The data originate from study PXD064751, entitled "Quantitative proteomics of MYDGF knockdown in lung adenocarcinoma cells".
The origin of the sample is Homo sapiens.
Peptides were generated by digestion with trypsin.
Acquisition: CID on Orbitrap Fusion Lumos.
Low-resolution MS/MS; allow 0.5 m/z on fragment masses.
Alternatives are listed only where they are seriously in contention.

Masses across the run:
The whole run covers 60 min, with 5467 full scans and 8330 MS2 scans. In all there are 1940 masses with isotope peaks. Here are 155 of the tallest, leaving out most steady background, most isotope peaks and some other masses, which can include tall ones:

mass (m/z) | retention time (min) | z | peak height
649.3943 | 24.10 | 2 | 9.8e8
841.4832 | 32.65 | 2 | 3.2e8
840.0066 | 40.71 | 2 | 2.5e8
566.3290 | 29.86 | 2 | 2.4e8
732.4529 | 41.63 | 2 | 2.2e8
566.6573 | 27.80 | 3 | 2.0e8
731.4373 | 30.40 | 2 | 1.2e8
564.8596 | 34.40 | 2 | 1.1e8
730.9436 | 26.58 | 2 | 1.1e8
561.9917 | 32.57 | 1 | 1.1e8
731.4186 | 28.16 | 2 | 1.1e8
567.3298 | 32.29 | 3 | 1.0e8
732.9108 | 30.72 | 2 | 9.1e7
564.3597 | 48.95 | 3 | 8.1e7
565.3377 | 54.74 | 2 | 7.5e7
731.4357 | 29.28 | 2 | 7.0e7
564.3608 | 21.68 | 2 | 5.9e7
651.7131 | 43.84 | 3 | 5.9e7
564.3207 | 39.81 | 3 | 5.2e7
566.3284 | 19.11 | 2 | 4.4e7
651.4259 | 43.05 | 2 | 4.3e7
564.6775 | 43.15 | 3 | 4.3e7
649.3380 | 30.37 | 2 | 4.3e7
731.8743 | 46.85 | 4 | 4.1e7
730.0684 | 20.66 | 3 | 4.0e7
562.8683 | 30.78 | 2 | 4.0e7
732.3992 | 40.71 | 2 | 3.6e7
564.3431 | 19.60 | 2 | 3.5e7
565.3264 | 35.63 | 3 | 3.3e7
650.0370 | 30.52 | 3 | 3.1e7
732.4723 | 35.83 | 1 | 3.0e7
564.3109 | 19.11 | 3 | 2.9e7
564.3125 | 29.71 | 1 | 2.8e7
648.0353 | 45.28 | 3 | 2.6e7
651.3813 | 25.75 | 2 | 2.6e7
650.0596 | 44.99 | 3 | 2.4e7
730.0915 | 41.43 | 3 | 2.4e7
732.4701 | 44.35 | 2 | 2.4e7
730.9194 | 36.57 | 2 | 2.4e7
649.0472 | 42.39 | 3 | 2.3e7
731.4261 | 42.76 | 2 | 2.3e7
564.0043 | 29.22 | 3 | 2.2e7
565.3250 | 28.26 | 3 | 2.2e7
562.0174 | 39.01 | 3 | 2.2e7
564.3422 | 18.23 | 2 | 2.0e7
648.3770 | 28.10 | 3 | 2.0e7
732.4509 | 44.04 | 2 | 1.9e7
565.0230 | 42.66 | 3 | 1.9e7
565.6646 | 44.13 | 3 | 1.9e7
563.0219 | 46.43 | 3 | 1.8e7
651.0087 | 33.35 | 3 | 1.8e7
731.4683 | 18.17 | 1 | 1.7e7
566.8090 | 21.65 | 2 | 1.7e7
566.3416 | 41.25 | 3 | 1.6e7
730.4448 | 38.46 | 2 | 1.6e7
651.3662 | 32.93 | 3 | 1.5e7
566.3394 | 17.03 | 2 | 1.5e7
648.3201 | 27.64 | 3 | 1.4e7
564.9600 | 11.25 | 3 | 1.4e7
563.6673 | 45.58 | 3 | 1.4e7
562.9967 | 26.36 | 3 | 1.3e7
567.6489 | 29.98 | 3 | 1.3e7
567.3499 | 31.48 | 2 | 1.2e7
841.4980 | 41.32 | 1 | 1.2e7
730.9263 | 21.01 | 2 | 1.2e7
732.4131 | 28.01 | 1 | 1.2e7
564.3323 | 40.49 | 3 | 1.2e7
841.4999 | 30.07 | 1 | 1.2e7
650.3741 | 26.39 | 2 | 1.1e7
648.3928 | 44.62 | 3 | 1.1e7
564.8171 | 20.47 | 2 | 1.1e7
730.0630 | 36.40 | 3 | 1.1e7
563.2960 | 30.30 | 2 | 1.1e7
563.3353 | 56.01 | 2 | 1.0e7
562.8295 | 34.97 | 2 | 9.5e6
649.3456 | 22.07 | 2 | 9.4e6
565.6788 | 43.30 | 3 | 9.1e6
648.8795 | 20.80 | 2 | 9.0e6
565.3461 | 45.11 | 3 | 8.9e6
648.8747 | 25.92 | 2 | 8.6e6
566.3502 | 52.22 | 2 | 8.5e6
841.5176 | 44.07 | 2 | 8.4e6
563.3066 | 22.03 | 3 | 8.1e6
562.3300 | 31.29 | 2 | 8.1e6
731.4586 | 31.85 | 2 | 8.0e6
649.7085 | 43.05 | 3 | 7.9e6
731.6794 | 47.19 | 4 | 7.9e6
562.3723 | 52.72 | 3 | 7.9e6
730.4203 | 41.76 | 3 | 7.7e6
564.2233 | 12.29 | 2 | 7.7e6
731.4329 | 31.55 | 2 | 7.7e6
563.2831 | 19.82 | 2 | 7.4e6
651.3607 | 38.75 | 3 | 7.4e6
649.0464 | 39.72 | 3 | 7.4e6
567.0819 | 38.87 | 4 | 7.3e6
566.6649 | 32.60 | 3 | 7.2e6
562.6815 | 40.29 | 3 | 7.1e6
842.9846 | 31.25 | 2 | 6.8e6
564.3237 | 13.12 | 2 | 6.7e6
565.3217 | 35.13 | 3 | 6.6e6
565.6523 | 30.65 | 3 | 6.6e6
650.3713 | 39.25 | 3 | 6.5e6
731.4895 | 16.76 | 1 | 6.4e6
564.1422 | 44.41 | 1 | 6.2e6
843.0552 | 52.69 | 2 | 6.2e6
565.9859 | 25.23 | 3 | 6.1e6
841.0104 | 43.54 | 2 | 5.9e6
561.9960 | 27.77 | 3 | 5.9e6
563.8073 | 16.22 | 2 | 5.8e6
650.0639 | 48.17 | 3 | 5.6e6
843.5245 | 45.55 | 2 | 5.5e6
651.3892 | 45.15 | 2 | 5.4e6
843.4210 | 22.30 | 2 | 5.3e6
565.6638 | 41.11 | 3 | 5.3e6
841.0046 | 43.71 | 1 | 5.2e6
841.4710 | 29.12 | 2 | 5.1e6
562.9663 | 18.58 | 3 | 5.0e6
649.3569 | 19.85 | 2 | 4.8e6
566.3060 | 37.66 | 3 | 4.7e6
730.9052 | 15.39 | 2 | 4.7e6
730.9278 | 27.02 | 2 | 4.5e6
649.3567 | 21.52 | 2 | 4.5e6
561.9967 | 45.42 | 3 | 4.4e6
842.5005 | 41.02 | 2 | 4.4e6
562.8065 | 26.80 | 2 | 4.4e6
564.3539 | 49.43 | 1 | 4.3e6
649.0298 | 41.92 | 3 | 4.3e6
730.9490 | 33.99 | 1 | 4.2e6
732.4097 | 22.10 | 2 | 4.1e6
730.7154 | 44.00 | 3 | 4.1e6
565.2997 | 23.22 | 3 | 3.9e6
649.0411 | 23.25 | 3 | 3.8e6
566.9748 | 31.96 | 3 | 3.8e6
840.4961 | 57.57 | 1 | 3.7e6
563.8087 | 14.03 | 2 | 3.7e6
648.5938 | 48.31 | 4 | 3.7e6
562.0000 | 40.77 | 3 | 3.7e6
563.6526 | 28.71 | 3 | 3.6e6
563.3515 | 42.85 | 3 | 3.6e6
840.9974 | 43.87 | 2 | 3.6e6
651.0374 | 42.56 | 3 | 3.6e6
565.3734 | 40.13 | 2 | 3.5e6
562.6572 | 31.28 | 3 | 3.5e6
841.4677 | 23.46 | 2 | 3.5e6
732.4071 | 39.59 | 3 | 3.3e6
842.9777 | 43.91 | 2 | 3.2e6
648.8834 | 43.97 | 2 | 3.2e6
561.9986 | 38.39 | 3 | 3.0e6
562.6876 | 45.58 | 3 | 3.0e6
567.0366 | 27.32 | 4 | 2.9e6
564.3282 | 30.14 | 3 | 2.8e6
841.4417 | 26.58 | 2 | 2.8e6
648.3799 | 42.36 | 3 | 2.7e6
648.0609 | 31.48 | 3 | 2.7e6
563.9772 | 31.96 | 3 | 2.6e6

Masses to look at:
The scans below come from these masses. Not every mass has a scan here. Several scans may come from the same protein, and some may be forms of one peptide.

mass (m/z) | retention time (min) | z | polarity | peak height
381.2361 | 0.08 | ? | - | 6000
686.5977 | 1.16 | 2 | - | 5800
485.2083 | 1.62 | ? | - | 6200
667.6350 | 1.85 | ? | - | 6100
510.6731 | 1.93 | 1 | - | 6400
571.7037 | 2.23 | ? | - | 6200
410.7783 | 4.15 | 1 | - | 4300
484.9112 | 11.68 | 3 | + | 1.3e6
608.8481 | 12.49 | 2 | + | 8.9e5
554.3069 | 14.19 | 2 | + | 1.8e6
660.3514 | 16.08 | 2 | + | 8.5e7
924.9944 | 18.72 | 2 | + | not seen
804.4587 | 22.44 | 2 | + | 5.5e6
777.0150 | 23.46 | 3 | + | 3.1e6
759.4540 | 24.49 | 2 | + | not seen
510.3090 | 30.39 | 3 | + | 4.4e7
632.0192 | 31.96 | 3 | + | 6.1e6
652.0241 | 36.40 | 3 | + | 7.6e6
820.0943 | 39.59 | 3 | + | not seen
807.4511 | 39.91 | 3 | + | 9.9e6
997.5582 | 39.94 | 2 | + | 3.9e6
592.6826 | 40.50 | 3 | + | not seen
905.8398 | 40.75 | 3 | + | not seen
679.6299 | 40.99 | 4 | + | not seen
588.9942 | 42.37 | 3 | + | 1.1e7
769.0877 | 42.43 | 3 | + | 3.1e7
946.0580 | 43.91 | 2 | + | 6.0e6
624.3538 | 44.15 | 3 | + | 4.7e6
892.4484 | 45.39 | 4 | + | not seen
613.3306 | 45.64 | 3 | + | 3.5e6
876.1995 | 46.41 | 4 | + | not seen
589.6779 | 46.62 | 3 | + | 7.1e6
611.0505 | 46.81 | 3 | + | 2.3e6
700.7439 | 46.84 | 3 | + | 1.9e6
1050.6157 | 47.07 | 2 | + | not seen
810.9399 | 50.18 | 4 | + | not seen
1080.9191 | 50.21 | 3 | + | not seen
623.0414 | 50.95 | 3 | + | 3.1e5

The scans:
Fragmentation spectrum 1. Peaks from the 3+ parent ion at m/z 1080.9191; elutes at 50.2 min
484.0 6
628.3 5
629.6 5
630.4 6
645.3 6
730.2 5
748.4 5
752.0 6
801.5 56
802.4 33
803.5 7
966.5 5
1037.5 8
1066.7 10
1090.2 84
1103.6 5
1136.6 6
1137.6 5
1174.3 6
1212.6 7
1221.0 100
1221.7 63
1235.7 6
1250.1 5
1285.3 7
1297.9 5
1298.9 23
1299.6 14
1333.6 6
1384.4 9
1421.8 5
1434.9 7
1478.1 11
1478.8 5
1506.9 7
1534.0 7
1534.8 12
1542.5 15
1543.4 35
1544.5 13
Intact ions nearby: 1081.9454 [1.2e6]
Fragment matches:
- y5, 645.3
- y7 +GV, 801.5
- y22^2+, 1297.9
- y26^2+, 1478.1
- b6, 748.4
- b8 +FA, 966.5
- b9 +A, 1037.5
- b10 +V, 1136.6
- b11 +V, 1235.7
- b20^2+, 1221.0
- b22^2+ +GV, 1298.9
- b26^2+, 1534.0
- y5-17, 628.3
- y7 iso1, 802.4
- b10 iso1, 1137.6
Suggested sequence: [TMT6plex]-GSTTATFAAVVLYVENERWDGVPFILR
How sure: 90%
Not ruled out: none close

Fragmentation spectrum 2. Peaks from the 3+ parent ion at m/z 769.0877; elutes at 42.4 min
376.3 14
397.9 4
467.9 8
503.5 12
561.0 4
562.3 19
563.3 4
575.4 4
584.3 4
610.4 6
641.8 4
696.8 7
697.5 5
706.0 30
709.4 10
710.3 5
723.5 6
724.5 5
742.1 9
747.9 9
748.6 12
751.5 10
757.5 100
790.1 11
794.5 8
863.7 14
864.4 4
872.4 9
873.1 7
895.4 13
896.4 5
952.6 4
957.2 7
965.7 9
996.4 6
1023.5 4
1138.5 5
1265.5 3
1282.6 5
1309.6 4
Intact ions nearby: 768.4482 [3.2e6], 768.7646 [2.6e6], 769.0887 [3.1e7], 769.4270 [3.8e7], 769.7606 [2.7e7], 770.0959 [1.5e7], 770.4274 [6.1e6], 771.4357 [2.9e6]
Fragment matches:
- y1 +K[TMT6plex], 376.3
- y2 +W, 562.3
- y3 +M[Oxidation], 709.4
- y4 +W, 895.4
- y5 +T, 996.4
- y7^2+ +GN, 584.3
- y8 +D, 1282.6
- y8^2+, 641.8
- b4, 610.4
- b5 +L, 723.5
- b6 +A, 794.5
- b8 +GT, 952.6
- b9 +A, 1023.5
- b10 +D, 1138.5
- b12 +GN, 1309.6
- b13^2+ +T, 706.0
- b15^2+ +WM[Oxidation], 872.4
- b16^2+ +W, 965.7
- b8-18^2+, 467.9
- b9-18^2+, 503.5
- b10-18^2+, 561.0
- b13-18^2+, 696.8
- b14-18^2+, 790.1
- b15-18^2+, 863.7
- y2 iso1, 563.3
- y3 iso1, 710.3
- y4 iso1, 896.4
Suggested sequence: [TMT6plex]-APVLLAGTADGNTWM[Oxidation]WK[TMT6plex]
How sure: 99%
Not ruled out: none close

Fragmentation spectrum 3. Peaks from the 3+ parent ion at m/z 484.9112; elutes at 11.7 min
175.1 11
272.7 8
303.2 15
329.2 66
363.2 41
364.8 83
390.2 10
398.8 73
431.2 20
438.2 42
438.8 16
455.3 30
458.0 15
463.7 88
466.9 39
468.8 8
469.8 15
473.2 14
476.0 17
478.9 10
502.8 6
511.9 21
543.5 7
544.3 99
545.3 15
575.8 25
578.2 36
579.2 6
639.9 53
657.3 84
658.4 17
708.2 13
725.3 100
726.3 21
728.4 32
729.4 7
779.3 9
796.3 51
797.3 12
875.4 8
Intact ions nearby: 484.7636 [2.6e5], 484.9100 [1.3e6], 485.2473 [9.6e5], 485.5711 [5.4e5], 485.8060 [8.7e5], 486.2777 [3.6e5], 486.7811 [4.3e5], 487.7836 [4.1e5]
Fragment matches:
- y1 +R, 175.1
- y2 +Q, 303.2
- y3 +Q, 431.2
- y4 +M[Oxidation], 578.2
- y5 +M[Oxidation], 725.3
- y5^2+, 363.2
- y6 +A, 796.3
- y6^2+, 398.8
- y7^2+ +I, 455.3
- b3 +[TMT6plex]-DAQ, 544.3
- b3^2+, 272.7
- b4 +I, 657.3
- b5 +A, 728.4
- b5^2+, 364.8
- b6 +M[Oxidation], 875.4
- b6^2+, 438.2
- b7^2+ +M[Oxidation], 511.9
- b8^2+ +Q, 575.8
- b9^2+ +Q, 639.9
- y5-17, 708.2
- y6-17, 779.3
- b7-18^2+, 502.8
- precursor-18^3+, 478.9
- b3 iso1, 545.3
- y4 iso1, 579.2
- b4 iso1, 658.4
- y5 iso1, 726.3
- b5 iso1, 729.4
- y6 iso1, 797.3
Suggested sequence: [TMT6plex]-DAQIAM[Oxidation]M[Oxidation]QQR
How sure: 99%
Not ruled out: none close

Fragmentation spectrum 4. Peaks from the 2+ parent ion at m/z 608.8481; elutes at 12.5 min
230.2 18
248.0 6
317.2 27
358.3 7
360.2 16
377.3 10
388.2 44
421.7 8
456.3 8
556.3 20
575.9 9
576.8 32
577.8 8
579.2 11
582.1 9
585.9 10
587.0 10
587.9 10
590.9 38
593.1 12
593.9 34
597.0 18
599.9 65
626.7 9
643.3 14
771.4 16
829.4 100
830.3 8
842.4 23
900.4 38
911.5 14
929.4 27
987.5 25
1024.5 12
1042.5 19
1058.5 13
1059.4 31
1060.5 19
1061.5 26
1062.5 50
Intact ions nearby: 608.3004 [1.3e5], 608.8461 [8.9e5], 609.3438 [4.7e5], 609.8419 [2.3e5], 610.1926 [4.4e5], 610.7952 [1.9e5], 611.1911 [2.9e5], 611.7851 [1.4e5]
Fragment matches:
- y8, 829.4
- y9 +A, 900.4
- b1 +[TMT6plex]-S, 317.2
- b2 +A, 388.2
- b4 +PA, 556.3
- b5 +S, 643.3
- b6 +Q, 771.4
- b7 +A, 842.4
- b8 +S, 929.4
- b9 +L, 1042.5
- b8-18, 911.5
- b9-18, 1024.5
- a2, 360.2
- precursor-18^2+, 599.9
- y8 iso1, 830.3
Suggested sequence: [TMT6plex]-SAPASQASLR
How sure: 99%
Not ruled out: none close

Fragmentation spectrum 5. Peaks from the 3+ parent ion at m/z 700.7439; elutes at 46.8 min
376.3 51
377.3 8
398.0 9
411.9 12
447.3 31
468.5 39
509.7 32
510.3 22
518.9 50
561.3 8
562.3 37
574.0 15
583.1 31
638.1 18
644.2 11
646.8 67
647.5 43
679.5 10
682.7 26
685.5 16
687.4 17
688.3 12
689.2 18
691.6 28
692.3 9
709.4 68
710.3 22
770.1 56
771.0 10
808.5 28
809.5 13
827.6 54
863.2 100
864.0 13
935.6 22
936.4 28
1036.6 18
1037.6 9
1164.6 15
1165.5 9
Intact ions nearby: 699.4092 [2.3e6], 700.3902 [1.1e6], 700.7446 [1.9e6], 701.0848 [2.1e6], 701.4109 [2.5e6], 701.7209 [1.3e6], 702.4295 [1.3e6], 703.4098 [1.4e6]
Fragment matches:
- y1 +K[TMT6plex], 376.3
- y2 +A, 447.3
- y3 +D, 562.3
- y4 +F, 709.4
- y5 +V, 808.5
- y6 +Q, 936.4
- b6^2+, 411.9
- b7 +L, 935.6
- b7^2+, 468.5
- b8 +T, 1036.6
- b8^2+, 518.9
- b9 +Q, 1164.6
- b9^2+, 583.1
- b10^2+ +Q, 646.8
- b12^2+ +VF, 770.1
- b13^2+ +D, 827.6
- b14^2+ +A, 863.2
- b8-18^2+, 509.7
- b9-18^2+, 574.0
- b11-18^2+, 687.4
- y1 iso1, 377.3
- y4 iso1, 710.3
- y5 iso1, 809.5
- b8 iso1, 1037.6
Suggested sequence: [TMT6plex]-ALT[Dehydrated]VPELTQQVFDAK[TMT6plex]
How sure: 50%
Not ruled out: [TMT6plex]-ALTVPE[Dehydrated]LTQQVFDAK[TMT6plex] - 30%

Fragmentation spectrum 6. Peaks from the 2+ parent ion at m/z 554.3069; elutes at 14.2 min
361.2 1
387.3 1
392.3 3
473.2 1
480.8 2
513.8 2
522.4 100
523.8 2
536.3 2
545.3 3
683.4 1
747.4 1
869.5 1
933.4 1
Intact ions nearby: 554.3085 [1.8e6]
Fragment matches:
- y3 +SVR, 361.2
- b6, 933.4
- precursor-18^2+, 545.3
Suggested sequence: [TMT6plex]-LM[Oxidation]QESVR
How sure: 90%
Not ruled out: none close

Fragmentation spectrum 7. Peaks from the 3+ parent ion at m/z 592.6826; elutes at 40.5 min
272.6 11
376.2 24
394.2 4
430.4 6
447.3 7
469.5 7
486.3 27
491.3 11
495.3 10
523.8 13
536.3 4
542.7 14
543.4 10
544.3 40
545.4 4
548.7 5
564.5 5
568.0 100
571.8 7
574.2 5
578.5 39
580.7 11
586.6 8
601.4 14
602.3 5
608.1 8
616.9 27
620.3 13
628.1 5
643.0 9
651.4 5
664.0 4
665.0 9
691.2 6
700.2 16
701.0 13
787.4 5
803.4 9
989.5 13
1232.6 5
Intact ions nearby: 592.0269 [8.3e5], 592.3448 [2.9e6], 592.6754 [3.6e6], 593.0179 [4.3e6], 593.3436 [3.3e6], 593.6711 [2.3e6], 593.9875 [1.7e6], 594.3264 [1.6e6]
Fragment matches:
- y1 +K[TMT6plex], 376.2
- y2 +A, 447.3
- y3 +P, 544.3
- y4 +G, 601.4
- y6 +GQ[Deamidated], 787.4
- y6^2+, 394.2
- b3 +[TMT6plex]-AIE, 543.4
- b5 +LF, 803.4
- b7 +SV, 989.5
- b7^2+, 495.3
- b8^2+ +G, 523.8
- b10 +Q[Deamidated]G, 1232.6
- b10^2+, 616.9
- b12^2+ +PA, 701.0
- b7-18^2+, 486.3
- y3^2+ or b3^2+, 272.6
- y3 iso1, 545.4
- y4 iso1, 602.3
Suggested sequence: [TMT6plex]-AIELFSVGQ[Deamidated]GPAK[TMT6plex]
How sure: 98%
Not ruled out: none close

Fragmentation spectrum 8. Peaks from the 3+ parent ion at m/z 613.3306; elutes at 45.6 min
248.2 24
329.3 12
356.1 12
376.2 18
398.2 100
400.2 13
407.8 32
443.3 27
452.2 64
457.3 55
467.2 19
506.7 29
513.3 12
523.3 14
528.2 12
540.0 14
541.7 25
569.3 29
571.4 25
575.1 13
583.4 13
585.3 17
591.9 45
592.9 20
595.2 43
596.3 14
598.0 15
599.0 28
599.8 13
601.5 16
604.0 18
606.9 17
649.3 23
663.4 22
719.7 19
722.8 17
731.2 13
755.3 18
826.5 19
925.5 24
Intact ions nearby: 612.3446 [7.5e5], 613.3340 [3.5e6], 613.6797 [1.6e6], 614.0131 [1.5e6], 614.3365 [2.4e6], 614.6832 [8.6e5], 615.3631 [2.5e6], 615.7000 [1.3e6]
Fragment matches:
- y3 +LT[Dehydrated]N, 329.3
- y4 +A, 400.2
- y5 +I, 513.3
- y8 +EAL, 826.5
- y9 +V, 925.5
- b5^2+, 407.8
- b6^2+ +V, 457.3
- b7^2+ +V, 506.7
- b8^2+ +E, 571.4
- b9^2+ +A, 606.9
- b10^2+ +L, 663.4
- b12^2+ +IA, 755.3
- b9-18^2+, 598.0
Suggested sequence: [TMT6plex]-EHM[Oxidation]GNVVEALIALT[Dehydrated]N
How sure: 85%
Not ruled out: none close

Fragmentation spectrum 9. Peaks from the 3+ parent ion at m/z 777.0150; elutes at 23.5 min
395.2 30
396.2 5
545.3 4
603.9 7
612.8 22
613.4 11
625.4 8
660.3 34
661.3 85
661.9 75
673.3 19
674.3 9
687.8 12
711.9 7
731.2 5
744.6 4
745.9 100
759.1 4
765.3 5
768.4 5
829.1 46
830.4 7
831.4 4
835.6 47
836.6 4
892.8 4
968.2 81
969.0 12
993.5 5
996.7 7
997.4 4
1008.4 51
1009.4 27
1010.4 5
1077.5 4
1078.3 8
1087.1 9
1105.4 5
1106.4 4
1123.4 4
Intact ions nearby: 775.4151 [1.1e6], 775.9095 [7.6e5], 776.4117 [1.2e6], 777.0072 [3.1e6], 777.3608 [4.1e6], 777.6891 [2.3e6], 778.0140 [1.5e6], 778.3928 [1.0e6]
Fragment matches:
- y3 +GYR, 395.2
- y5 +YD, 673.3
- y8 +GYD, 1008.4
- y9 +D, 1123.4
- y14^2+, 835.6
- y15^2+ +D, 892.8
- b3 +[TMT6plex]-DAE, 545.3
- b4 +D, 660.3
- b5 +A, 731.2
- b7 +VY, 993.5
- b9^2+ +GR, 603.9
- b10^2+ +D, 661.3
- b13^2+ +GYD, 829.1
- b15^2+ +YD, 968.2
- b16^2+ +G, 996.7
- b17^2+ +Y, 1078.3
- y9-18, 1105.4
- y3 iso1, 396.2
- y5 iso1, 674.3
- y8 iso1, 1009.4
Suggested sequence: [TMT6plex]-DAEDAVYGRDGYDYDGYR
How sure: 99%
Not ruled out: none close

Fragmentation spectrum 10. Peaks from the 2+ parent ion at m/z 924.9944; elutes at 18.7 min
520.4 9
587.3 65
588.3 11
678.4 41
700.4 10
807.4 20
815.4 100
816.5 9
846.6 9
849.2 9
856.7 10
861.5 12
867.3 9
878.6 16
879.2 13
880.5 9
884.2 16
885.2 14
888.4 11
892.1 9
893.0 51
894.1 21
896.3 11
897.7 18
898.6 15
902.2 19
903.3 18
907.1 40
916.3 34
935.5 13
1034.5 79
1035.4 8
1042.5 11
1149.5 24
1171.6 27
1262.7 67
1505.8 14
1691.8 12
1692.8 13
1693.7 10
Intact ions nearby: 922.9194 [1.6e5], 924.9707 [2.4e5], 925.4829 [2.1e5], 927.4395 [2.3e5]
Fragment matches:
- y3 +SGK[TMT6plex], 520.4
- y5 +GT, 678.4
- y6 +E, 807.4
- y7 +Q, 935.5
- y8 +V, 1034.5
- y9 +D, 1149.5
- y10 +I, 1262.7
- y13 +GAD, 1505.8
- b4, 587.3
- b5 +I, 700.4
- b6 +D, 815.4
- b8 +VQ, 1042.5
- b9 +E, 1171.6
- precursor-18^2+, 916.3
- b4 iso1, 588.3
- b6 iso1, 816.5
- y8 iso1, 1035.4
Suggested sequence: [TMT6plex]-NGADIDVQEGTSGK[TMT6plex]
How sure: 99%
Not ruled out: none close

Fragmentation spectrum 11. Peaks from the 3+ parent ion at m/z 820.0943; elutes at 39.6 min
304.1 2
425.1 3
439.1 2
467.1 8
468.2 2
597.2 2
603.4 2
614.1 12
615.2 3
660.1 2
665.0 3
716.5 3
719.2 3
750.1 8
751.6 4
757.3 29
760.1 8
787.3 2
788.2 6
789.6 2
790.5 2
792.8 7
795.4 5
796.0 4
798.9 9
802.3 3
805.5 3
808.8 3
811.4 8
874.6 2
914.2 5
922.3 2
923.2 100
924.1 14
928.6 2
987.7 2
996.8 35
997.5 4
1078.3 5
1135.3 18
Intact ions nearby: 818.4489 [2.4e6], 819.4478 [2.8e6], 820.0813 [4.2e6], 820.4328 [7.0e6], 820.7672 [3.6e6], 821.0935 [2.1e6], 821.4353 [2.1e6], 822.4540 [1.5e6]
Fragment matches:
- y7^2+, 660.1
- y9^2+ +SL, 760.1
- y10^2+ +A, 795.4
- y13^2+ +PGT, 923.2
- y14^2+ +M[Oxidation], 996.8
- y15^2+ +Y, 1078.3
- y15^3+, 719.2
- y16^2+ +N, 1135.3
- y16^3+, 757.3
- b2 +[Acetyl]-M[Oxidation]N, 304.1
- b3 +Y, 467.1
- b4 +M[Oxidation], 614.1
- y14-18^2+, 987.7
- b4-17, 597.2
- b8-18, 922.3
- b3 iso1, 468.2
- b4 iso1, 615.2
Suggested sequence: [Acetyl]-M[Oxidation]NYM[Oxidation]PGTASLIEDIDK[TMT6plex]K[TMT6plex]
How sure: 99%
Not ruled out: none close

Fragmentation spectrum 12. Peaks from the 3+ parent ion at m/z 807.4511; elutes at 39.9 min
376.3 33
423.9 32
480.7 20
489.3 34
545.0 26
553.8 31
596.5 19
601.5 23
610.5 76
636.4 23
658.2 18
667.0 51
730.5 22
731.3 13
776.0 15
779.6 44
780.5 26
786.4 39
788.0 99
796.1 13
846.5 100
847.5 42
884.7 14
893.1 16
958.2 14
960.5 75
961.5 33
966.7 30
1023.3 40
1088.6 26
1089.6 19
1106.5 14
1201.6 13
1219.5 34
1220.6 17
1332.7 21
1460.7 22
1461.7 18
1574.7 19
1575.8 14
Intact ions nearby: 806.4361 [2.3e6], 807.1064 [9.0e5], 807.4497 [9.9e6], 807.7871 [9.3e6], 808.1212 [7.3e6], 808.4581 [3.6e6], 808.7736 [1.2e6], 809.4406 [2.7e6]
Fragment matches:
- y1 +K[TMT6plex], 376.3
- y2 +I, 489.3
- y3 +M[Oxidation], 636.4
- y5 +PL, 846.5
- y5^2+, 423.9
- y6 +N, 960.5
- y6^2+, 480.7
- y7 +Q, 1088.6
- b5, 730.5
- b8 +NM[Oxidation]D, 1106.5
- b8^2+, 553.8
- b9 +I, 1219.5
- b9^2+, 610.5
- b10 +L, 1332.7
- b10^2+, 667.0
- b11 +Q, 1460.7
- b11^2+, 731.3
- b12 +N, 1574.7
- b12^2+, 788.0
- b14^2+ +PL, 893.1
- b15^2+ +M[Oxidation], 966.7
- b16^2+ +I, 1023.3
- y7^2+ or b8-18^2+, 545.0
- y8^2+ or b9-18^2+, 601.5
- y9^2+ or b10-18^2+, 658.2
- b9-18 or y8, 1201.6
- y5 iso1, 847.5
- y6 iso1, 961.5
- y7 iso1, 1089.6
- b9 iso1, 1220.6
- b11 iso1, 1461.7
- b12 iso1, 1575.8
Suggested sequence: [TMT6plex]-TISAQNM[Oxidation]DILQNPLM[Oxidation]IK[TMT6plex]
How sure: 99%
Not ruled out: none close

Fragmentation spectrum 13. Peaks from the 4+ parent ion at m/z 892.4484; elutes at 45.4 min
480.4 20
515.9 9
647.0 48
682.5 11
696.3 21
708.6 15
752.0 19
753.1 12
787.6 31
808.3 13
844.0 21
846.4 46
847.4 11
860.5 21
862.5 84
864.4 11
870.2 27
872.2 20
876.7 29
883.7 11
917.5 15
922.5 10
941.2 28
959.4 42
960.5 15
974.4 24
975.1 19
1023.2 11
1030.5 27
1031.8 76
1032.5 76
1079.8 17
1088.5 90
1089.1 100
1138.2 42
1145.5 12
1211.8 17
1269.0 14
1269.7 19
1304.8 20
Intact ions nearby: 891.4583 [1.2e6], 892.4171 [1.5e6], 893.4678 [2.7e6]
Fragment matches:
- y12^2+, 708.6
- y13^2+ +S, 752.0
- y14^2+ +A, 787.6
- y15^2+ +I, 844.0
- y16^2+ +M[Oxidation], 917.5
- y17^2+ +N, 974.4
- y18^2+ +D, 1031.8
- y19^2+ +L, 1088.5
- y20^2+ +V, 1138.2
- y21^2+ +M[Oxidation], 1211.8
- y21^3+, 808.3
- y22^2+ +D, 1269.0
- y23^2+ +A, 1304.8
- y23^3+, 870.2
- b6, 846.4
- b7 +I, 959.4
- b7^2+, 480.4
- b8 +A, 1030.5
- b8^2+, 515.9
- b9 +D, 1145.5
- b10^2+ +M[Oxidation], 647.0
- b15^2+, 941.2
- b6 iso1, 847.4
- b7 iso1, 960.5
Suggested sequence: [TMT6plex]-ASTLDEIADM[Oxidation]VLDNM[Oxidation]IASGQLDESIRENVR
How sure: 90%
Not ruled out: none close

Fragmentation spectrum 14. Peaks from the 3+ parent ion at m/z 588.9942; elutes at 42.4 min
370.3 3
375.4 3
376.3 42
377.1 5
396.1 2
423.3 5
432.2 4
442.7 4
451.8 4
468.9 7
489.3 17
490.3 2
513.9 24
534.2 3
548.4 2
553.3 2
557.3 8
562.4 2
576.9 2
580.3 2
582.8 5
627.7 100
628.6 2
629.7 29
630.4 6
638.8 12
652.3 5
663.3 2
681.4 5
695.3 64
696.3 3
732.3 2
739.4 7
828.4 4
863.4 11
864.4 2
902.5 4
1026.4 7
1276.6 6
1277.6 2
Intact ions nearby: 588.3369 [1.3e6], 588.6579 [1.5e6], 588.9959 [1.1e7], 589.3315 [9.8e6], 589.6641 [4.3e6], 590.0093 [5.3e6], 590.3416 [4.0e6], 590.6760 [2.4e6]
Fragment matches:
- y1 +K[TMT6plex], 376.3
- y2 +I, 489.3
- y3 +M[Dioxidation], 652.3
- y4 +S, 739.4
- y4^2+, 370.3
- y5 +Y, 902.5
- y5^2+, 451.8
- b3 +[TMT6plex]-NFA, 562.4
- b4 +T, 663.3
- b6 +SL, 863.4
- b6^2+, 432.2
- b7 +Y, 1026.4
- b7^2+, 513.9
- b8^2+ +S, 557.3
- b9 +M[Dioxidation], 1276.6
- b9^2+, 638.8
- b10^2+ +I, 695.3
- y5-18^2+, 442.7
- b5-18, 732.3
- b6-18^2+, 423.3
- b8-18^2+, 548.4
- b9-18^2+, 629.7
- a3, 534.2
- y1 iso1, 377.1
- y2 iso1, 490.3
- b6 iso1, 864.4
- b9 iso1, 1277.6
Suggested sequence: [TMT6plex]-NFATSLYSM[Dioxidation]IK[TMT6plex]
How sure: 90%
Not ruled out: none close

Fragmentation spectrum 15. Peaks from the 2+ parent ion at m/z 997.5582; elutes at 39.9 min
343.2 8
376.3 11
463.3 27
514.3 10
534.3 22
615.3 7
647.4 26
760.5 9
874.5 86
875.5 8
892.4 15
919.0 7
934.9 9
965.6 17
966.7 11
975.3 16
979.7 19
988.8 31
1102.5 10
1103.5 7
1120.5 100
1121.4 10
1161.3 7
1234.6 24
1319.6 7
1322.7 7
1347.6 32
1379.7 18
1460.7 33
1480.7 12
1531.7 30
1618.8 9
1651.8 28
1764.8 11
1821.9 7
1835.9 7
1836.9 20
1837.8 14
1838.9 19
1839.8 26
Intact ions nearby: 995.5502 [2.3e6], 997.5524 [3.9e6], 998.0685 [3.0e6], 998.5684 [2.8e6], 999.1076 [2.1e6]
Fragment matches:
- y1 +K[TMT6plex], 376.3
- y2 +S, 463.3
- y3 +A, 534.3
- y4 +L, 647.4
- y5 +I, 760.5
- y6 +N, 874.5
- y10, 1322.7
- y11 +G, 1379.7
- y12 +T, 1480.7
- y14 +GN, 1651.8
- b1 +[TMT6plex]-I, 343.2
- b3 +GN, 514.3
- b4 +T, 615.3
- b7 +GGM[Dioxidation], 892.4
- b9 +LD, 1120.5
- b10 +N, 1234.6
- b11 +I, 1347.6
- b12 +L, 1460.7
- b13 +A, 1531.7
- b14 +S, 1618.8
- a11, 1319.6
- b9-18 or y8, 1102.5
- precursor-18^2+, 988.8
- y6 iso1, 875.5
- b9 iso1, 1121.4
Suggested sequence: [TMT6plex]-IGNTGGM[Dioxidation]LDNILASK[TMT6plex]
How sure: 90%
Not ruled out: none close

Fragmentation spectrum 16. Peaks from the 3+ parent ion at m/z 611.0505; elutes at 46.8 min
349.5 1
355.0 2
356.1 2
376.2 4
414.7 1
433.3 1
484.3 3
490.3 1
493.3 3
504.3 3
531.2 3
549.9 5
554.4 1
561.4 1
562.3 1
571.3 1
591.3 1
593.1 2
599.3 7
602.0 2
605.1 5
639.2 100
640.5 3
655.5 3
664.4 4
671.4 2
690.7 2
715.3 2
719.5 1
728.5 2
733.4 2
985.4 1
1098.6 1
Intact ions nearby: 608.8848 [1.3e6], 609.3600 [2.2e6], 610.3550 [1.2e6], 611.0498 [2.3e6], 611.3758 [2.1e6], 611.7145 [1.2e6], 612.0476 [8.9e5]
Fragment matches:
- y1 +K[TMT6plex], 376.2
- y2 +Q, 504.3
- y7^2+, 531.2
- b7^2+, 493.3
- b8 +L, 1098.6
- b8^2+, 549.9
- b10^2+ +QT, 664.4
- b11^2+ +Q, 728.5
- b7-18^2+, 484.3
- b10-18^2+, 655.5
Suggested sequence: [TMT6plex]-VSLLETLLQTQK[TMT6plex]
How sure: 90%
Not ruled out: none close

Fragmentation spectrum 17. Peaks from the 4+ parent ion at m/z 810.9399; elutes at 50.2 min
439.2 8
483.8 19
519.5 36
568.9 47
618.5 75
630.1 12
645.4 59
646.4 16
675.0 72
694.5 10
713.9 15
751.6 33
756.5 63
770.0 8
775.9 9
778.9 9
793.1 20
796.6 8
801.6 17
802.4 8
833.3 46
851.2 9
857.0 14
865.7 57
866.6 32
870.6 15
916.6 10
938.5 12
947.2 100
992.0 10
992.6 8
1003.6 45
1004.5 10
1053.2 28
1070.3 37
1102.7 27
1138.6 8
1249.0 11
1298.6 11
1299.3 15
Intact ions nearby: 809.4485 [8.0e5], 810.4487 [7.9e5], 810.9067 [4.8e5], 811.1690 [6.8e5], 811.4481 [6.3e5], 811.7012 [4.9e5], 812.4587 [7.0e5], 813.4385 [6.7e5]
The same neutral mass as scan 1, in a different charge state and at about the same time. The peaks in common include that scan's b22^2+, y5 and y7.
Fragment matches:
- y5, 645.4
- y7 +GV, 801.6
- y8 +D, 916.6
- y10^2+ +RW, 630.1
- y11^2+ +E, 694.5
- y12^2+ +N, 751.6
- y15^2+ +YVE, 947.2
- y16^2+ +L, 1003.6
- y17^2+ +V, 1053.2
- y19^2+ +AV, 1138.6
- b8^2+, 483.8
- b9^2+ +A, 519.5
- b13^2+, 756.5
- b15^2+ +VE, 870.6
- b17^2+ +NE, 992.0
- b18^2+ +R, 1070.3
- b21^2+ +WDG, 1249.0
- b22^2+ +V, 1298.6
- y14^2+ or y22^3+, 865.7
- y9 or y18^2+, 1102.7
- y5 iso1, 646.4
- y7 iso1, 802.4
Suggested sequence: [TMT6plex]-GSTTATFAAVVLYVENERWDGVPFILR
How sure: 99%
Not ruled out: none close

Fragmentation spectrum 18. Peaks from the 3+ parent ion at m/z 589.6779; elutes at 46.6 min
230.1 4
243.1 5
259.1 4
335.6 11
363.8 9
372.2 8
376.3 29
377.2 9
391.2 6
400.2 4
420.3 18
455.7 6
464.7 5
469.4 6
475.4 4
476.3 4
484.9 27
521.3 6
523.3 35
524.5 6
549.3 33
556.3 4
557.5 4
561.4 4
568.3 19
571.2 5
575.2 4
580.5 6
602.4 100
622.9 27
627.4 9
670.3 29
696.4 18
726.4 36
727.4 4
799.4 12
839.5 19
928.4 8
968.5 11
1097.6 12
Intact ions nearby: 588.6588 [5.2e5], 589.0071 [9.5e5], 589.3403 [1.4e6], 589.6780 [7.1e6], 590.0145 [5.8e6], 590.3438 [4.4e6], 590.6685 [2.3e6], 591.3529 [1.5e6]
Fragment matches:
- y1 +K[TMT6plex], 376.3
- y2 +M[Oxidation], 523.3
- y3 +F, 670.3
- y3^2+, 335.6
- y4 +E, 799.4
- y4^2+, 400.2
- y5 +E, 928.4
- y5^2+, 464.7
- y6^2+ +L, 521.3
- b3 +[TMT6plex]-NVI, 556.3
- b4 +A, 627.4
- b5 +V, 726.4
- b5^2+, 363.8
- b6 +L, 839.5
- b6^2+, 420.3
- b7 +E, 968.5
- b7^2+, 484.9
- b8 +E, 1097.6
- b8^2+, 549.3
- b9^2+ +F, 622.9
- b10^2+ +M[Oxidation], 696.4
- y5-18^2+, 455.7
- y1 iso1, 377.2
- y2 iso1, 524.5
- b5 iso1, 727.4
Suggested sequence: [TMT6plex]-NVIAVLEEFM[Oxidation]K[TMT6plex]
How sure: 99%
Not ruled out: none close

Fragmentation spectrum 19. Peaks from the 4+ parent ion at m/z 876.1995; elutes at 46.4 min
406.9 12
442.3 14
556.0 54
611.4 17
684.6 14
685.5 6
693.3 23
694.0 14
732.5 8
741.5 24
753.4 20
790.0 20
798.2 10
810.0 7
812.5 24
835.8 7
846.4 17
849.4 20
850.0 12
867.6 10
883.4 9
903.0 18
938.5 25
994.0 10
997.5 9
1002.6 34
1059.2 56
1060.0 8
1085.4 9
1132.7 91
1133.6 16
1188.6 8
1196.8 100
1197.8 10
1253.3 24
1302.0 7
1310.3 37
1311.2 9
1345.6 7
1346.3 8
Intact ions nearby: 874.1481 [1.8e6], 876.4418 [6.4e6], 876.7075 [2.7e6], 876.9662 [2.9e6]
Fragment matches:
- y12^2+, 732.5
- y13^2+ +D, 790.0
- y14^2+ +L, 846.4
- y15^2+ +L, 903.0
- y16^2+ +A, 938.5
- y17^2+ +Q, 1002.6
- y18^2+ +I, 1059.2
- y19^2+ +F, 1132.7
- y20^2+ +Q, 1196.8
- y20^3+, 798.2
- y21^2+ +L, 1253.3
- y21^3+, 835.8
- y22^2+ +N, 1310.3
- y23^2+ +A, 1345.6
- b2 +[TMT6plex]-LV, 442.3
- b5 +QGG, 684.6
- b6 +G, 741.5
- b7 +A, 812.5
- b7^2+, 406.9
- b8 +A, 883.4
- b9 +N, 997.5
- b10^2+ +L, 556.0
- b15^2+, 849.4
- b5 iso1, 685.5
Suggested sequence: [TMT6plex]-LVQGGGAANLQFIQALLDSEEENDRAWDGR
How sure: 99%
Not ruled out: none close

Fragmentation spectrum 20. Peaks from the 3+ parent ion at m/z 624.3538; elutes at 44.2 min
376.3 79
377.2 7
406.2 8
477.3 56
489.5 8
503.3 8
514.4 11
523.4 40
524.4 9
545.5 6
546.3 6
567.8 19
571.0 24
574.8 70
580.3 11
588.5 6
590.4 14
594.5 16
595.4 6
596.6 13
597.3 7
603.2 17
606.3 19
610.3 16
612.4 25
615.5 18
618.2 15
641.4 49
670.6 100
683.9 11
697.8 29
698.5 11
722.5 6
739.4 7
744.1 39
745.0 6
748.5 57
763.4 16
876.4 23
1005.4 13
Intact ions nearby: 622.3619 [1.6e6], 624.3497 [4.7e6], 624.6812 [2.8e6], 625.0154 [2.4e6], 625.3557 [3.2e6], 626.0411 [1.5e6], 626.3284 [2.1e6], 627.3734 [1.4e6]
Fragment matches:
- y1 +K[TMT6plex], 376.3
- y2 +T, 477.3
- y3 +L, 590.4
- b4, 763.4
- b5 +L, 876.4
- b6 +E, 1005.4
- b6^2+, 503.3
- b7^2+ +E, 567.8
- b8^2+ +M[Oxidation], 641.4
- b9^2+ +L, 697.8
- b10^2+ +T, 748.5
- b10-18^2+, 739.4
- y1 iso1, 377.2
Suggested sequence: [TMT6plex]-AYWLLEEM[Oxidation]LTK[TMT6plex]
How sure: 99%
Not ruled out: none close

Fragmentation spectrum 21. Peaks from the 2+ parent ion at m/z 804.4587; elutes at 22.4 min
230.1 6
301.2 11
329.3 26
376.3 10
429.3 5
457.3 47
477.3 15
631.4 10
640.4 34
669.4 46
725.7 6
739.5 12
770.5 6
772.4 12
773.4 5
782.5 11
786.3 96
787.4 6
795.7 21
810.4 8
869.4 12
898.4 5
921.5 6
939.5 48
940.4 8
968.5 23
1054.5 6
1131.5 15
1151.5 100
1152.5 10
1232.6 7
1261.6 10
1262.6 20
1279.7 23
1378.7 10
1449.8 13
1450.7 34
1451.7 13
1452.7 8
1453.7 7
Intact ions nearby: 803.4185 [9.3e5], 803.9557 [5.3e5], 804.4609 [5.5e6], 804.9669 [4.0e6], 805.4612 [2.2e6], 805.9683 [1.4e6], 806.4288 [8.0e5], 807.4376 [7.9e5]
Fragment matches:
- y1 +K[TMT6plex], 376.3
- y2 +T, 477.3
- y3 +Y, 640.4
- y4 +V, 739.5
- y5 +A, 810.4
- y6 +E, 939.5
- y7 +N[Deamidated], 1054.5
- y8 +P, 1151.5
- y9 +Q, 1279.7
- b1 +[TMT6plex]-V, 329.3
- b2 +Q, 457.3
- b4 +PN[Deamidated], 669.4
- b6 +EA, 869.4
- b7 +V, 968.5
- b8 +Y, 1131.5
- b9 +T, 1232.6
- y6-18, 921.5
- y9-18, 1261.6
- y9-17, 1262.6
- y9-18^2+, 631.4
- a1, 301.2
- a2, 429.3
- a5, 770.5
- precursor-18^2+, 795.7
- y6 iso1, 940.4
- y8 iso1, 1152.5
Suggested sequence: [TMT6plex]-VQPN[Deamidated]EAVYTK[TMT6plex]
How sure: 99%
Not ruled out: none close

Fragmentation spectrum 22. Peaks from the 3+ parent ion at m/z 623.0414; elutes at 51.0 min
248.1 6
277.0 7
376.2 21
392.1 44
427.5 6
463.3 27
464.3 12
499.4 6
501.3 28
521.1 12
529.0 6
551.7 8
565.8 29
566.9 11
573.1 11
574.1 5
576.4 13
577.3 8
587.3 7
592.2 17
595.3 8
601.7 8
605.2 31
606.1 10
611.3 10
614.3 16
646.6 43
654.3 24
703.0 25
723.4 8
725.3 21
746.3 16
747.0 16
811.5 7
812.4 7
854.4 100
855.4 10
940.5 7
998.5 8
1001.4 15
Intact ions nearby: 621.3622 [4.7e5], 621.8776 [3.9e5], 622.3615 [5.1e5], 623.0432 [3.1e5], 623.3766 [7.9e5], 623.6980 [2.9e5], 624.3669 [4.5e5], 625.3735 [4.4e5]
Fragment matches:
- y1 +K[TMT6plex], 376.2
- y2 +S, 463.3
- y3 +L, 576.4
- y4 +M[Oxidation], 723.4
- y7^2+ +EGF, 529.0
- b5, 811.5
- b6 +E, 940.5
- b7^2+ +G, 499.4
- b8^2+ +F, 573.1
- b9^2+ +M[Oxidation], 646.6
- b10^2+ +L, 703.0
- b11^2+ +S, 746.3
Suggested sequence: [TMT6plex]-LLELIEGFM[Oxidation]LSK[TMT6plex]
How sure: 90%
Not ruled out: none close

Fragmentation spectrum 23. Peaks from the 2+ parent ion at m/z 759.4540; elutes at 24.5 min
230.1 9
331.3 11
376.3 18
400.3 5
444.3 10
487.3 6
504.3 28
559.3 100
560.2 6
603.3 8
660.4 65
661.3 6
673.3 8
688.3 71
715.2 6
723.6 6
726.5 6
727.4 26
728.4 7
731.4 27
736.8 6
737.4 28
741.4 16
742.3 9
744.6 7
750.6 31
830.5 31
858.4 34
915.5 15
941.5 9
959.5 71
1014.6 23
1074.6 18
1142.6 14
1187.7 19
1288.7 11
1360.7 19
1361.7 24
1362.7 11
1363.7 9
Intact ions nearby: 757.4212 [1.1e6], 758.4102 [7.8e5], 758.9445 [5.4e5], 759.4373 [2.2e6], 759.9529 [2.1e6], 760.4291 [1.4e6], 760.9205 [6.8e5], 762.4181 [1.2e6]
Fragment matches:
- y1 +K[TMT6plex], 376.3
- y2 +Q, 504.3
- y3 +V, 603.3
- y4 +G, 660.4
- y6 +AV, 830.5
- y7 +E, 959.5
- y8 +D, 1074.6
- y9 +L, 1187.7
- b1 +[TMT6plex]-T, 331.3
- b2 +L, 444.3
- b3 +D, 559.3
- b4 +E, 688.3
- b6 +AV, 858.4
- b7 +G, 915.5
- b8 +V, 1014.6
- b9 +Q, 1142.6
- y2-17, 487.3
- y7-18, 941.5
- b5-18, 741.4
- a5, 731.4
- precursor-18^2+, 750.6
- b3 iso1, 560.2
- y4 iso1, 661.3
- b5-18 iso1, 742.3
Suggested sequence: [TMT6plex]-TLDEAVGVQK[TMT6plex]
How sure: 99%
Not ruled out: none close

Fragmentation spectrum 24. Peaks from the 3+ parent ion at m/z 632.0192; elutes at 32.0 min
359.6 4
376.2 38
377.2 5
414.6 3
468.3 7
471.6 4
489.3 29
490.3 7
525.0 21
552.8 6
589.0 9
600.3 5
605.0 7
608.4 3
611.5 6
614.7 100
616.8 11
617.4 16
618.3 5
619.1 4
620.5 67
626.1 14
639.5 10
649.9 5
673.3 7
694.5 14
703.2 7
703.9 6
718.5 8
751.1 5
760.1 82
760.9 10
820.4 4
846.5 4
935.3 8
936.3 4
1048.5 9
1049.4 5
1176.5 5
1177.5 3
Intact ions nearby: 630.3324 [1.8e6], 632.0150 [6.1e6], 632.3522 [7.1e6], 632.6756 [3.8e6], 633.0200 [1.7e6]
Fragment matches:
- y1 +K[TMT6plex], 376.2
- y2 +L, 489.3
- y3 +Q, 617.4
- y4^2+ +T, 359.6
- y5 +Q, 846.5
- y8^2+ +M[Oxidation]DL, 611.5
- b4, 673.3
- b5 +M[Oxidation], 820.4
- b6 +D, 935.3
- b6^2+, 468.3
- b7 +L, 1048.5
- b7^2+, 525.0
- b8 +Q, 1176.5
- b8^2+, 589.0
- b9^2+ +T, 639.5
- b10^2+ +Q, 703.2
- b11^2+ +L, 760.1
- y3-17, 600.3
- b10-18^2+, 694.5
- precursor-18^3+, 626.1
- y1 iso1, 377.2
- y2 iso1, 490.3
- y3 iso1, 618.3
- b6 iso1, 936.3
- b7 iso1, 1049.4
- b8 iso1, 1177.5
Suggested sequence: [TMT6plex]-DNTIM[Oxidation]DLQTQLK[TMT6plex]
How sure: 99%
Not ruled out: none close

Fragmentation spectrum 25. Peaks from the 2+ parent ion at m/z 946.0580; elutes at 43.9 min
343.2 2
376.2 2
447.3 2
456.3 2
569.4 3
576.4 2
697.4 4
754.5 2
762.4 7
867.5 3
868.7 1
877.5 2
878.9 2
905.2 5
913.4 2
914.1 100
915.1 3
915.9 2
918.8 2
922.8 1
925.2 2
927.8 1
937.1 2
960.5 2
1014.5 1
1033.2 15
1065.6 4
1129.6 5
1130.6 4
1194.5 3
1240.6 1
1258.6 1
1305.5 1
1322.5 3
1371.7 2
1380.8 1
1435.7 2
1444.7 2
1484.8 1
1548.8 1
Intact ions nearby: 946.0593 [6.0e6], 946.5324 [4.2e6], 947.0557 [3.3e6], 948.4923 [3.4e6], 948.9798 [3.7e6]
Fragment matches:
- y1 +K[TMT6plex], 376.2
- y2 +A, 447.3
- y5 +SVE, 762.4
- y9, 1194.5
- y10 +Q, 1322.5
- b2 +[TMT6plex]-LL, 456.3
- b3 +L, 569.4
- b4 +Q, 697.4
- b6 +GL, 867.5
- b8 +M[Oxidation]D, 1129.6
- b11 +SVE, 1444.7
- precursor-18^2+, 937.1
- b8 iso1, 1130.6
Suggested sequence: [TMT6plex]-LLLQGLM[Oxidation]DSVEAK[TMT6plex]
How sure: 99%
Not ruled out: none close

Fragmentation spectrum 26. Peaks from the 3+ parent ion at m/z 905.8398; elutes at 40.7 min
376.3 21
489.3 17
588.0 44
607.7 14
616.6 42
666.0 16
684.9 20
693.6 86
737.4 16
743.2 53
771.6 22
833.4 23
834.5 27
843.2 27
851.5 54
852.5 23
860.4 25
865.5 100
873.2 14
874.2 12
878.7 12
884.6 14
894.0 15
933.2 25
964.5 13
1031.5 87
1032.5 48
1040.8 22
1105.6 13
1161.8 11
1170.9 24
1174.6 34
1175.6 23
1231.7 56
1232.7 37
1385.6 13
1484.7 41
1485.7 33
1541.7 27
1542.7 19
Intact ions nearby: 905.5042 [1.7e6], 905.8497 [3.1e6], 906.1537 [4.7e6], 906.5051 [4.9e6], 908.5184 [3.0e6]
Fragment matches:
- y1 +K[TMT6plex], 376.3
- y2 +I, 489.3
- y4 +TM[Oxidation], 737.4
- y5 +N, 851.5
- y6 +L, 964.5
- y8 +PL, 1174.6
- y8^2+, 588.0
- y9 +G, 1231.7
- y9^2+, 616.6
- y10^2+ +V, 666.0
- y13^2+ +PQE, 843.2
- b6, 860.4
- b8 +GN, 1031.5
- b11 +PQE, 1385.6
- b11^2+, 693.6
- b12 +V, 1484.7
- b12^2+, 743.2
- b13 +G, 1541.7
- b13^2+, 771.6
- b16^2+ +PLL, 933.2
- b18^2+ +NT, 1040.8
- b20^2+ +M[Oxidation]I, 1170.9
- y5-18, 833.4
- y5 iso1, 852.5
- b8 iso1, 1032.5
- y8 iso1, 1175.6
- y9 iso1, 1232.7
- b12 iso1, 1485.7
- b13 iso1, 1542.7
Suggested sequence: [TMT6plex]-M[Oxidation]LGEALGNPQEVGPLLNTM[Oxidation]IK[TMT6plex]
How sure: 99%
Not ruled out: none close

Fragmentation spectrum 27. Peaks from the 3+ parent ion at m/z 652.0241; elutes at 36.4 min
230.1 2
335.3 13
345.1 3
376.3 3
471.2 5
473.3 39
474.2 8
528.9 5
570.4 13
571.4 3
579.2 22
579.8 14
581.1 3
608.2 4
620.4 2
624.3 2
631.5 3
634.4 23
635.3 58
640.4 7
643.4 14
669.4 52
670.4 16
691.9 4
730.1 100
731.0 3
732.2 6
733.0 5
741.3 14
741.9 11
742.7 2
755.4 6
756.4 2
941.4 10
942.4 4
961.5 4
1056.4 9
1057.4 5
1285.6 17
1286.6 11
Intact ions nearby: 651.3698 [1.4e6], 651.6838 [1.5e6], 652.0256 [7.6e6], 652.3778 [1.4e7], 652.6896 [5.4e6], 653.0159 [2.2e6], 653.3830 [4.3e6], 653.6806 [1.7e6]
Fragment matches:
- y1 +K[TMT6plex], 376.3
- y2 +P, 473.3
- y4 +PV, 669.4
- y4^2+, 335.3
- b3 +[TMT6plex]-SYQ, 608.2
- b4 +F, 755.4
- b5 +W, 941.4
- b5^2+, 471.2
- b6 +D, 1056.4
- b6^2+, 528.9
- b7^2+ +T, 579.2
- b8 +Q, 1285.6
- b8^2+, 643.4
- b9^2+ +P, 691.9
- b10^2+ +V, 741.3
- b7-18^2+, 570.4
- b8-18^2+, 634.4
- y2 iso1, 474.2
- y4 iso1, 670.4
- b4 iso1, 756.4
- b5 iso1, 942.4
- b6 iso1, 1057.4
- b8 iso1, 1286.6
Suggested sequence: [TMT6plex]-SYQFWDTQPVPK[TMT6plex]
How sure: 99%
Not ruled out: none close

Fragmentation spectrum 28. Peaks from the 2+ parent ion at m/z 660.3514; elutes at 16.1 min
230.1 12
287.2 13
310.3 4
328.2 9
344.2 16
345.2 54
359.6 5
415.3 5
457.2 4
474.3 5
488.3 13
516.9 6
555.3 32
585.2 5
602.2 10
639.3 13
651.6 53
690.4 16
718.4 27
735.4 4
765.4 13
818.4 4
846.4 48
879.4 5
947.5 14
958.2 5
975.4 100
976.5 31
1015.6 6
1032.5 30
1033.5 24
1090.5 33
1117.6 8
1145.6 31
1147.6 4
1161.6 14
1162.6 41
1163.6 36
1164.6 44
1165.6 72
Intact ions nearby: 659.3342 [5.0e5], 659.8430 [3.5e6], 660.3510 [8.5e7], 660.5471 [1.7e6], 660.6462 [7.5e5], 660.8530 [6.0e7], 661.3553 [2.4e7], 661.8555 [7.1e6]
Fragment matches:
- y3 +GLR, 345.2
- y4 +E, 474.3
- y5 +Q, 602.2
- y6 +Y, 765.4
- y7 +N, 879.4
- y8 +P, 976.5
- y9 +G, 1033.5
- b1 +[TMT6plex]-G, 287.2
- b2 +G, 344.2
- b4 +PN, 555.3
- b5 +Y, 718.4
- b6 +Q, 846.4
- b7 +E, 975.4
- b8 +G, 1032.5
- b9 +L, 1145.6
- y3-17, 328.2
- y4-17, 457.2
- y5-17, 585.2
- a5, 690.4
- a6, 818.4
- a7, 947.5
- a9, 1117.6
- precursor-18^2+, 651.6
Suggested sequence: [TMT6plex]-GGPNYQEGLR
How sure: 99%
Not ruled out: none close

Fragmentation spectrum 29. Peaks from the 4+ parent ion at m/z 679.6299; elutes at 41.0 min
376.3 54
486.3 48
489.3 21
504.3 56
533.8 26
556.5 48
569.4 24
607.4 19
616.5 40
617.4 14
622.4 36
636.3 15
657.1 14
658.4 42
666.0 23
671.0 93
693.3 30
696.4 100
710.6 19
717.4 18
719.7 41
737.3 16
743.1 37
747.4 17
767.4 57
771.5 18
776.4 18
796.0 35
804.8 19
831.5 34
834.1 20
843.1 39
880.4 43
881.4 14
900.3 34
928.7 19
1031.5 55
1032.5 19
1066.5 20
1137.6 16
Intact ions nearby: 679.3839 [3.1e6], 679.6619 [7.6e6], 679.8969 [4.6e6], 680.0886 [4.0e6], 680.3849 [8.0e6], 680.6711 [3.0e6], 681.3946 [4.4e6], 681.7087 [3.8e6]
Same neutral mass as scan 26, at another charge and at about the same time. Recurring here: that scan's b12^2+, b13^2+, y1, y2, y4, y9^2+, y10^2+ and y13^2+.
Fragment matches:
- y1 +K[TMT6plex], 376.3
- y2 +I, 489.3
- y3 +M[Oxidation], 636.3
- y4 +T, 737.3
- y9^2+, 616.5
- y10^2+ +V, 666.0
- y13^2+ +PQE, 843.1
- y14^2+ +N, 900.3
- y15^2+ +G, 928.7
- b5, 747.4
- b8 +LGN, 1031.5
- b11^2+ +PQE, 693.3
- b12^2+ +V, 743.1
- b13^2+ +G, 771.5
- y10-18^2+, 657.1
- y13-18^2+, 834.1
- b4-18, 658.4
- b8 iso1, 1032.5
Suggested sequence: [TMT6plex]-M[Oxidation]LGEALGNPQEVGPLLNTM[Oxidation]IK[TMT6plex]
How sure: 99%
Not ruled out: none close

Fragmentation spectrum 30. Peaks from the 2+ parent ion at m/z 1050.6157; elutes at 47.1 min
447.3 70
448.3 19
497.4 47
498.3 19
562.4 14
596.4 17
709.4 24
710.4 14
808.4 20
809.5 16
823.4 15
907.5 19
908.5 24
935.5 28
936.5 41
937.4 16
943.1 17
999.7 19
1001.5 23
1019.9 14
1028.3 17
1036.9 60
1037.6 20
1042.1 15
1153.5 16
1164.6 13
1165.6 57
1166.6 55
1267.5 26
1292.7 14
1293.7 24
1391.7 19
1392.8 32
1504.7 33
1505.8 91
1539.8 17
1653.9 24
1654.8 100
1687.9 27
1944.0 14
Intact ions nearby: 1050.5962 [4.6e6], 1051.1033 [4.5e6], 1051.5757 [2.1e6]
Fragment matches:
- y2 +AK[TMT6plex], 447.3
- y3 +D, 562.4
- y4 +F, 709.4
- y5 +V, 808.4
- y6 +Q, 936.5
- y8 +TQ, 1165.6
- y11 +PEL, 1504.7
- b3 +[TMT6plex]-ALT[Dehydrated], 497.4
- b4 +V, 596.4
- b7 +PEL, 935.5
- b9 +TQ, 1164.6
- b10 +Q, 1292.7
- b11 +V, 1391.7
- b13 +FD, 1653.9
- a7, 907.5
- y2 iso1, 448.3
- b3 iso1, 498.3
- y4 iso1, 710.4
- y6 iso1, 937.4
Suggested sequence: [TMT6plex]-ALT[Dehydrated]VPELTQQVFDAK[TMT6plex]
How sure: 85%
Not ruled out: none close

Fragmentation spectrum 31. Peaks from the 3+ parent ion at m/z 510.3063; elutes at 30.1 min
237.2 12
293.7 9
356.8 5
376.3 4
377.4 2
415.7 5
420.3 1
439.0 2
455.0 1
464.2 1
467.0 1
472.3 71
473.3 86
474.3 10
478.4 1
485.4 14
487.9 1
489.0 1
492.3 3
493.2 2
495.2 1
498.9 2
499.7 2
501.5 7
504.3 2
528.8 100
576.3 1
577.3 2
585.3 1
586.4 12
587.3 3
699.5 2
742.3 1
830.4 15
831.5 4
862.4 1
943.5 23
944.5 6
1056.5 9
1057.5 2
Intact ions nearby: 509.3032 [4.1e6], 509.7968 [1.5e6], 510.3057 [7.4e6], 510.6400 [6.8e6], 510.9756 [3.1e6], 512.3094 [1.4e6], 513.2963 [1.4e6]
Fragment matches:
- y1 +K[TMT6plex], 376.3
- y2 +P, 473.3
- y2^2+, 237.2
- y3 +I, 586.4
- y3^2+, 293.7
- b6, 943.5
- b7 +I, 1056.5
- b7^2+, 528.8
- b8^2+ +P, 577.3
- b2 or b6^2+, 472.3
- precursor-18^3+, 504.3
- y2 iso1, 474.3
- y3 iso1, 587.3
- b6 iso1, 944.5
Suggested sequence: [TMT6plex]-LEENEVIPK[TMT6plex]
How sure: 95%
Not ruled out: none close

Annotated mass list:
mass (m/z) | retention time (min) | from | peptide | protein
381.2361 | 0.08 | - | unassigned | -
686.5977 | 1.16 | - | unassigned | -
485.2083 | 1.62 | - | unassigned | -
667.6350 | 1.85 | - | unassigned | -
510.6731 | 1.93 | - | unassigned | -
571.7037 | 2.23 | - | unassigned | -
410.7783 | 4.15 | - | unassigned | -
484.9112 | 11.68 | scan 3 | [TMT6plex]-DAQIAM[Oxidation]M[Oxidation]QQR | NUMA1
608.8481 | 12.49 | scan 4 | [TMT6plex]-SAPASQASLR | NUMA1
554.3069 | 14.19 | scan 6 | [TMT6plex]-LM[Oxidation]QESVR | DNAJC11
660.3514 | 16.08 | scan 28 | [TMT6plex]-GGPNYQEGLR | ACLY
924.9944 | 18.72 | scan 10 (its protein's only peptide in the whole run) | [TMT6plex]-NGADIDVQEGTSGK[TMT6plex] | NFKBIE (rests on one peptide)
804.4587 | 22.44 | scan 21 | [TMT6plex]-VQPN[Deamidated]EAVYTK[TMT6plex] | G6PD
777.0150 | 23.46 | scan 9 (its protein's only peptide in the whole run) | [TMT6plex]-DAEDAVYGRDGYDYDGYR | SRSF1 (rests on one peptide)
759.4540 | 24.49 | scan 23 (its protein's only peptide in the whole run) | [TMT6plex]-TLDEAVGVQK[TMT6plex] | BLTP2 (rests on one peptide)
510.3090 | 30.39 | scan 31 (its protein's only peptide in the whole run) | [TMT6plex]-LEENEVIPK[TMT6plex] | SDC4 (rests on one peptide)
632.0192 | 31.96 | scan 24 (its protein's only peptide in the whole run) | [TMT6plex]-DNTIM[Oxidation]DLQTQLK[TMT6plex] | ERC1 (rests on one peptide)
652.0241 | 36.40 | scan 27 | [TMT6plex]-SYQFWDTQPVPK[TMT6plex] | NMT1
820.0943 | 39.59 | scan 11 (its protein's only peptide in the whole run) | [Acetyl]-M[Oxidation]NYM[Oxidation]PGTASLIEDIDK[TMT6plex]K[TMT6plex] | LSM1 (rests on one peptide)
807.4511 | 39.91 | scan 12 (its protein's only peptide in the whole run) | [TMT6plex]-TISAQNM[Oxidation]DILQNPLM[Oxidation]IK[TMT6plex] | NAGA (rests on one peptide)
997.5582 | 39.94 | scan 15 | [TMT6plex]-IGNTGGM[Dioxidation]LDNILASK[TMT6plex] | ACLY
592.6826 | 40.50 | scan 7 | [TMT6plex]-AIELFSVGQ[Deamidated]GPAK[TMT6plex] | NMT1
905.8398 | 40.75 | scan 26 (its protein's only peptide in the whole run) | [TMT6plex]-M[Oxidation]LGEALGNPQEVGPLLNTM[Oxidation]IK[TMT6plex] | HIF1AN (rests on one peptide)
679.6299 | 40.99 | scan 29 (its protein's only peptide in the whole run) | [TMT6plex]-M[Oxidation]LGEALGNPQEVGPLLNTM[Oxidation]IK[TMT6plex] | HIF1AN (rests on one peptide)
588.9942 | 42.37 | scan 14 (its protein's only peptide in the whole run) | [TMT6plex]-NFATSLYSM[Dioxidation]IK[TMT6plex] | ANXA5 (rests on one peptide)
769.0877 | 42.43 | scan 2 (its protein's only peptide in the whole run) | [TMT6plex]-APVLLAGTADGNTWM[Oxidation]WK[TMT6plex] | AAMP (rests on one peptide)
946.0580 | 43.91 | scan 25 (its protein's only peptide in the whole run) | [TMT6plex]-LLLQGLM[Oxidation]DSVEAK[TMT6plex] | ECPAS (rests on one peptide)
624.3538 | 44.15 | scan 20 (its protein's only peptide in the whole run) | [TMT6plex]-AYWLLEEM[Oxidation]LTK[TMT6plex] | BAG4 (rests on one peptide)
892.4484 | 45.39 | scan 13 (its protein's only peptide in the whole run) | [TMT6plex]-ASTLDEIADM[Oxidation]VLDNM[Oxidation]IASGQLDESIRENVR | SLC4A7 (rests on one peptide)
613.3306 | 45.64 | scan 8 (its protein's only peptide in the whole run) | [TMT6plex]-EHM[Oxidation]GNVVEALIALT[Dehydrated]N | HYPK (rests on one peptide)
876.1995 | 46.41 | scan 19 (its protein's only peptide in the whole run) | [TMT6plex]-LVQGGGAANLQFIQALLDSEEENDRAWDGR | DCAF11 (rests on one peptide)
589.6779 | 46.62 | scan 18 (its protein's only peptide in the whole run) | [TMT6plex]-NVIAVLEEFM[Oxidation]K[TMT6plex] | C17orf75 (rests on one peptide)
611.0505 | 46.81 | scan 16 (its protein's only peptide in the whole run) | [TMT6plex]-VSLLETLLQTQK[TMT6plex] | CEP250 (rests on one peptide)
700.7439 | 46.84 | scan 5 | [TMT6plex]-ALT[Dehydrated]VPELTQQVFDAK[TMT6plex] (uncertain) | TUBB, if the peptide is right
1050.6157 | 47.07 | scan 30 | [TMT6plex]-ALT[Dehydrated]VPELTQQVFDAK[TMT6plex] | TUBB
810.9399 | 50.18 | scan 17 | [TMT6plex]-GSTTATFAAVVLYVENERWDGVPFILR | G6PD
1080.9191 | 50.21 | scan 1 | [TMT6plex]-GSTTATFAAVVLYVENERWDGVPFILR | G6PD
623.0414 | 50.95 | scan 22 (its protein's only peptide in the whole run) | [TMT6plex]-LLELIEGFM[Oxidation]LSK[TMT6plex] | ASMTL (rests on one peptide)

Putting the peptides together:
- Scans 1, 17 and 21: 2 peptides of Glucose-6-phosphate 1-dehydrogenase (G6PD, P11413). These scans cover residues 331-357 and 394-403 of its 515 residues.
- Scans 3 and 4: 2 peptides of Nuclear mitotic apparatus protein 1 (NUMA1, Q14980). These scans cover residues 248-257 and 1840-1849 of its 2115 residues.
- Scans 7 and 27: 2 peptides of Glycylpeptide N-tetradecanoyltransferase 1 (NMT1, P30419). These scans cover residues 95-107 and 116-127 of its 496 residues.
- Scans 15 and 28: 2 peptides of ATP-citrate synthase (ACLY, P53396). These scans cover residues 380-389 and 636-650 of its 1101 residues.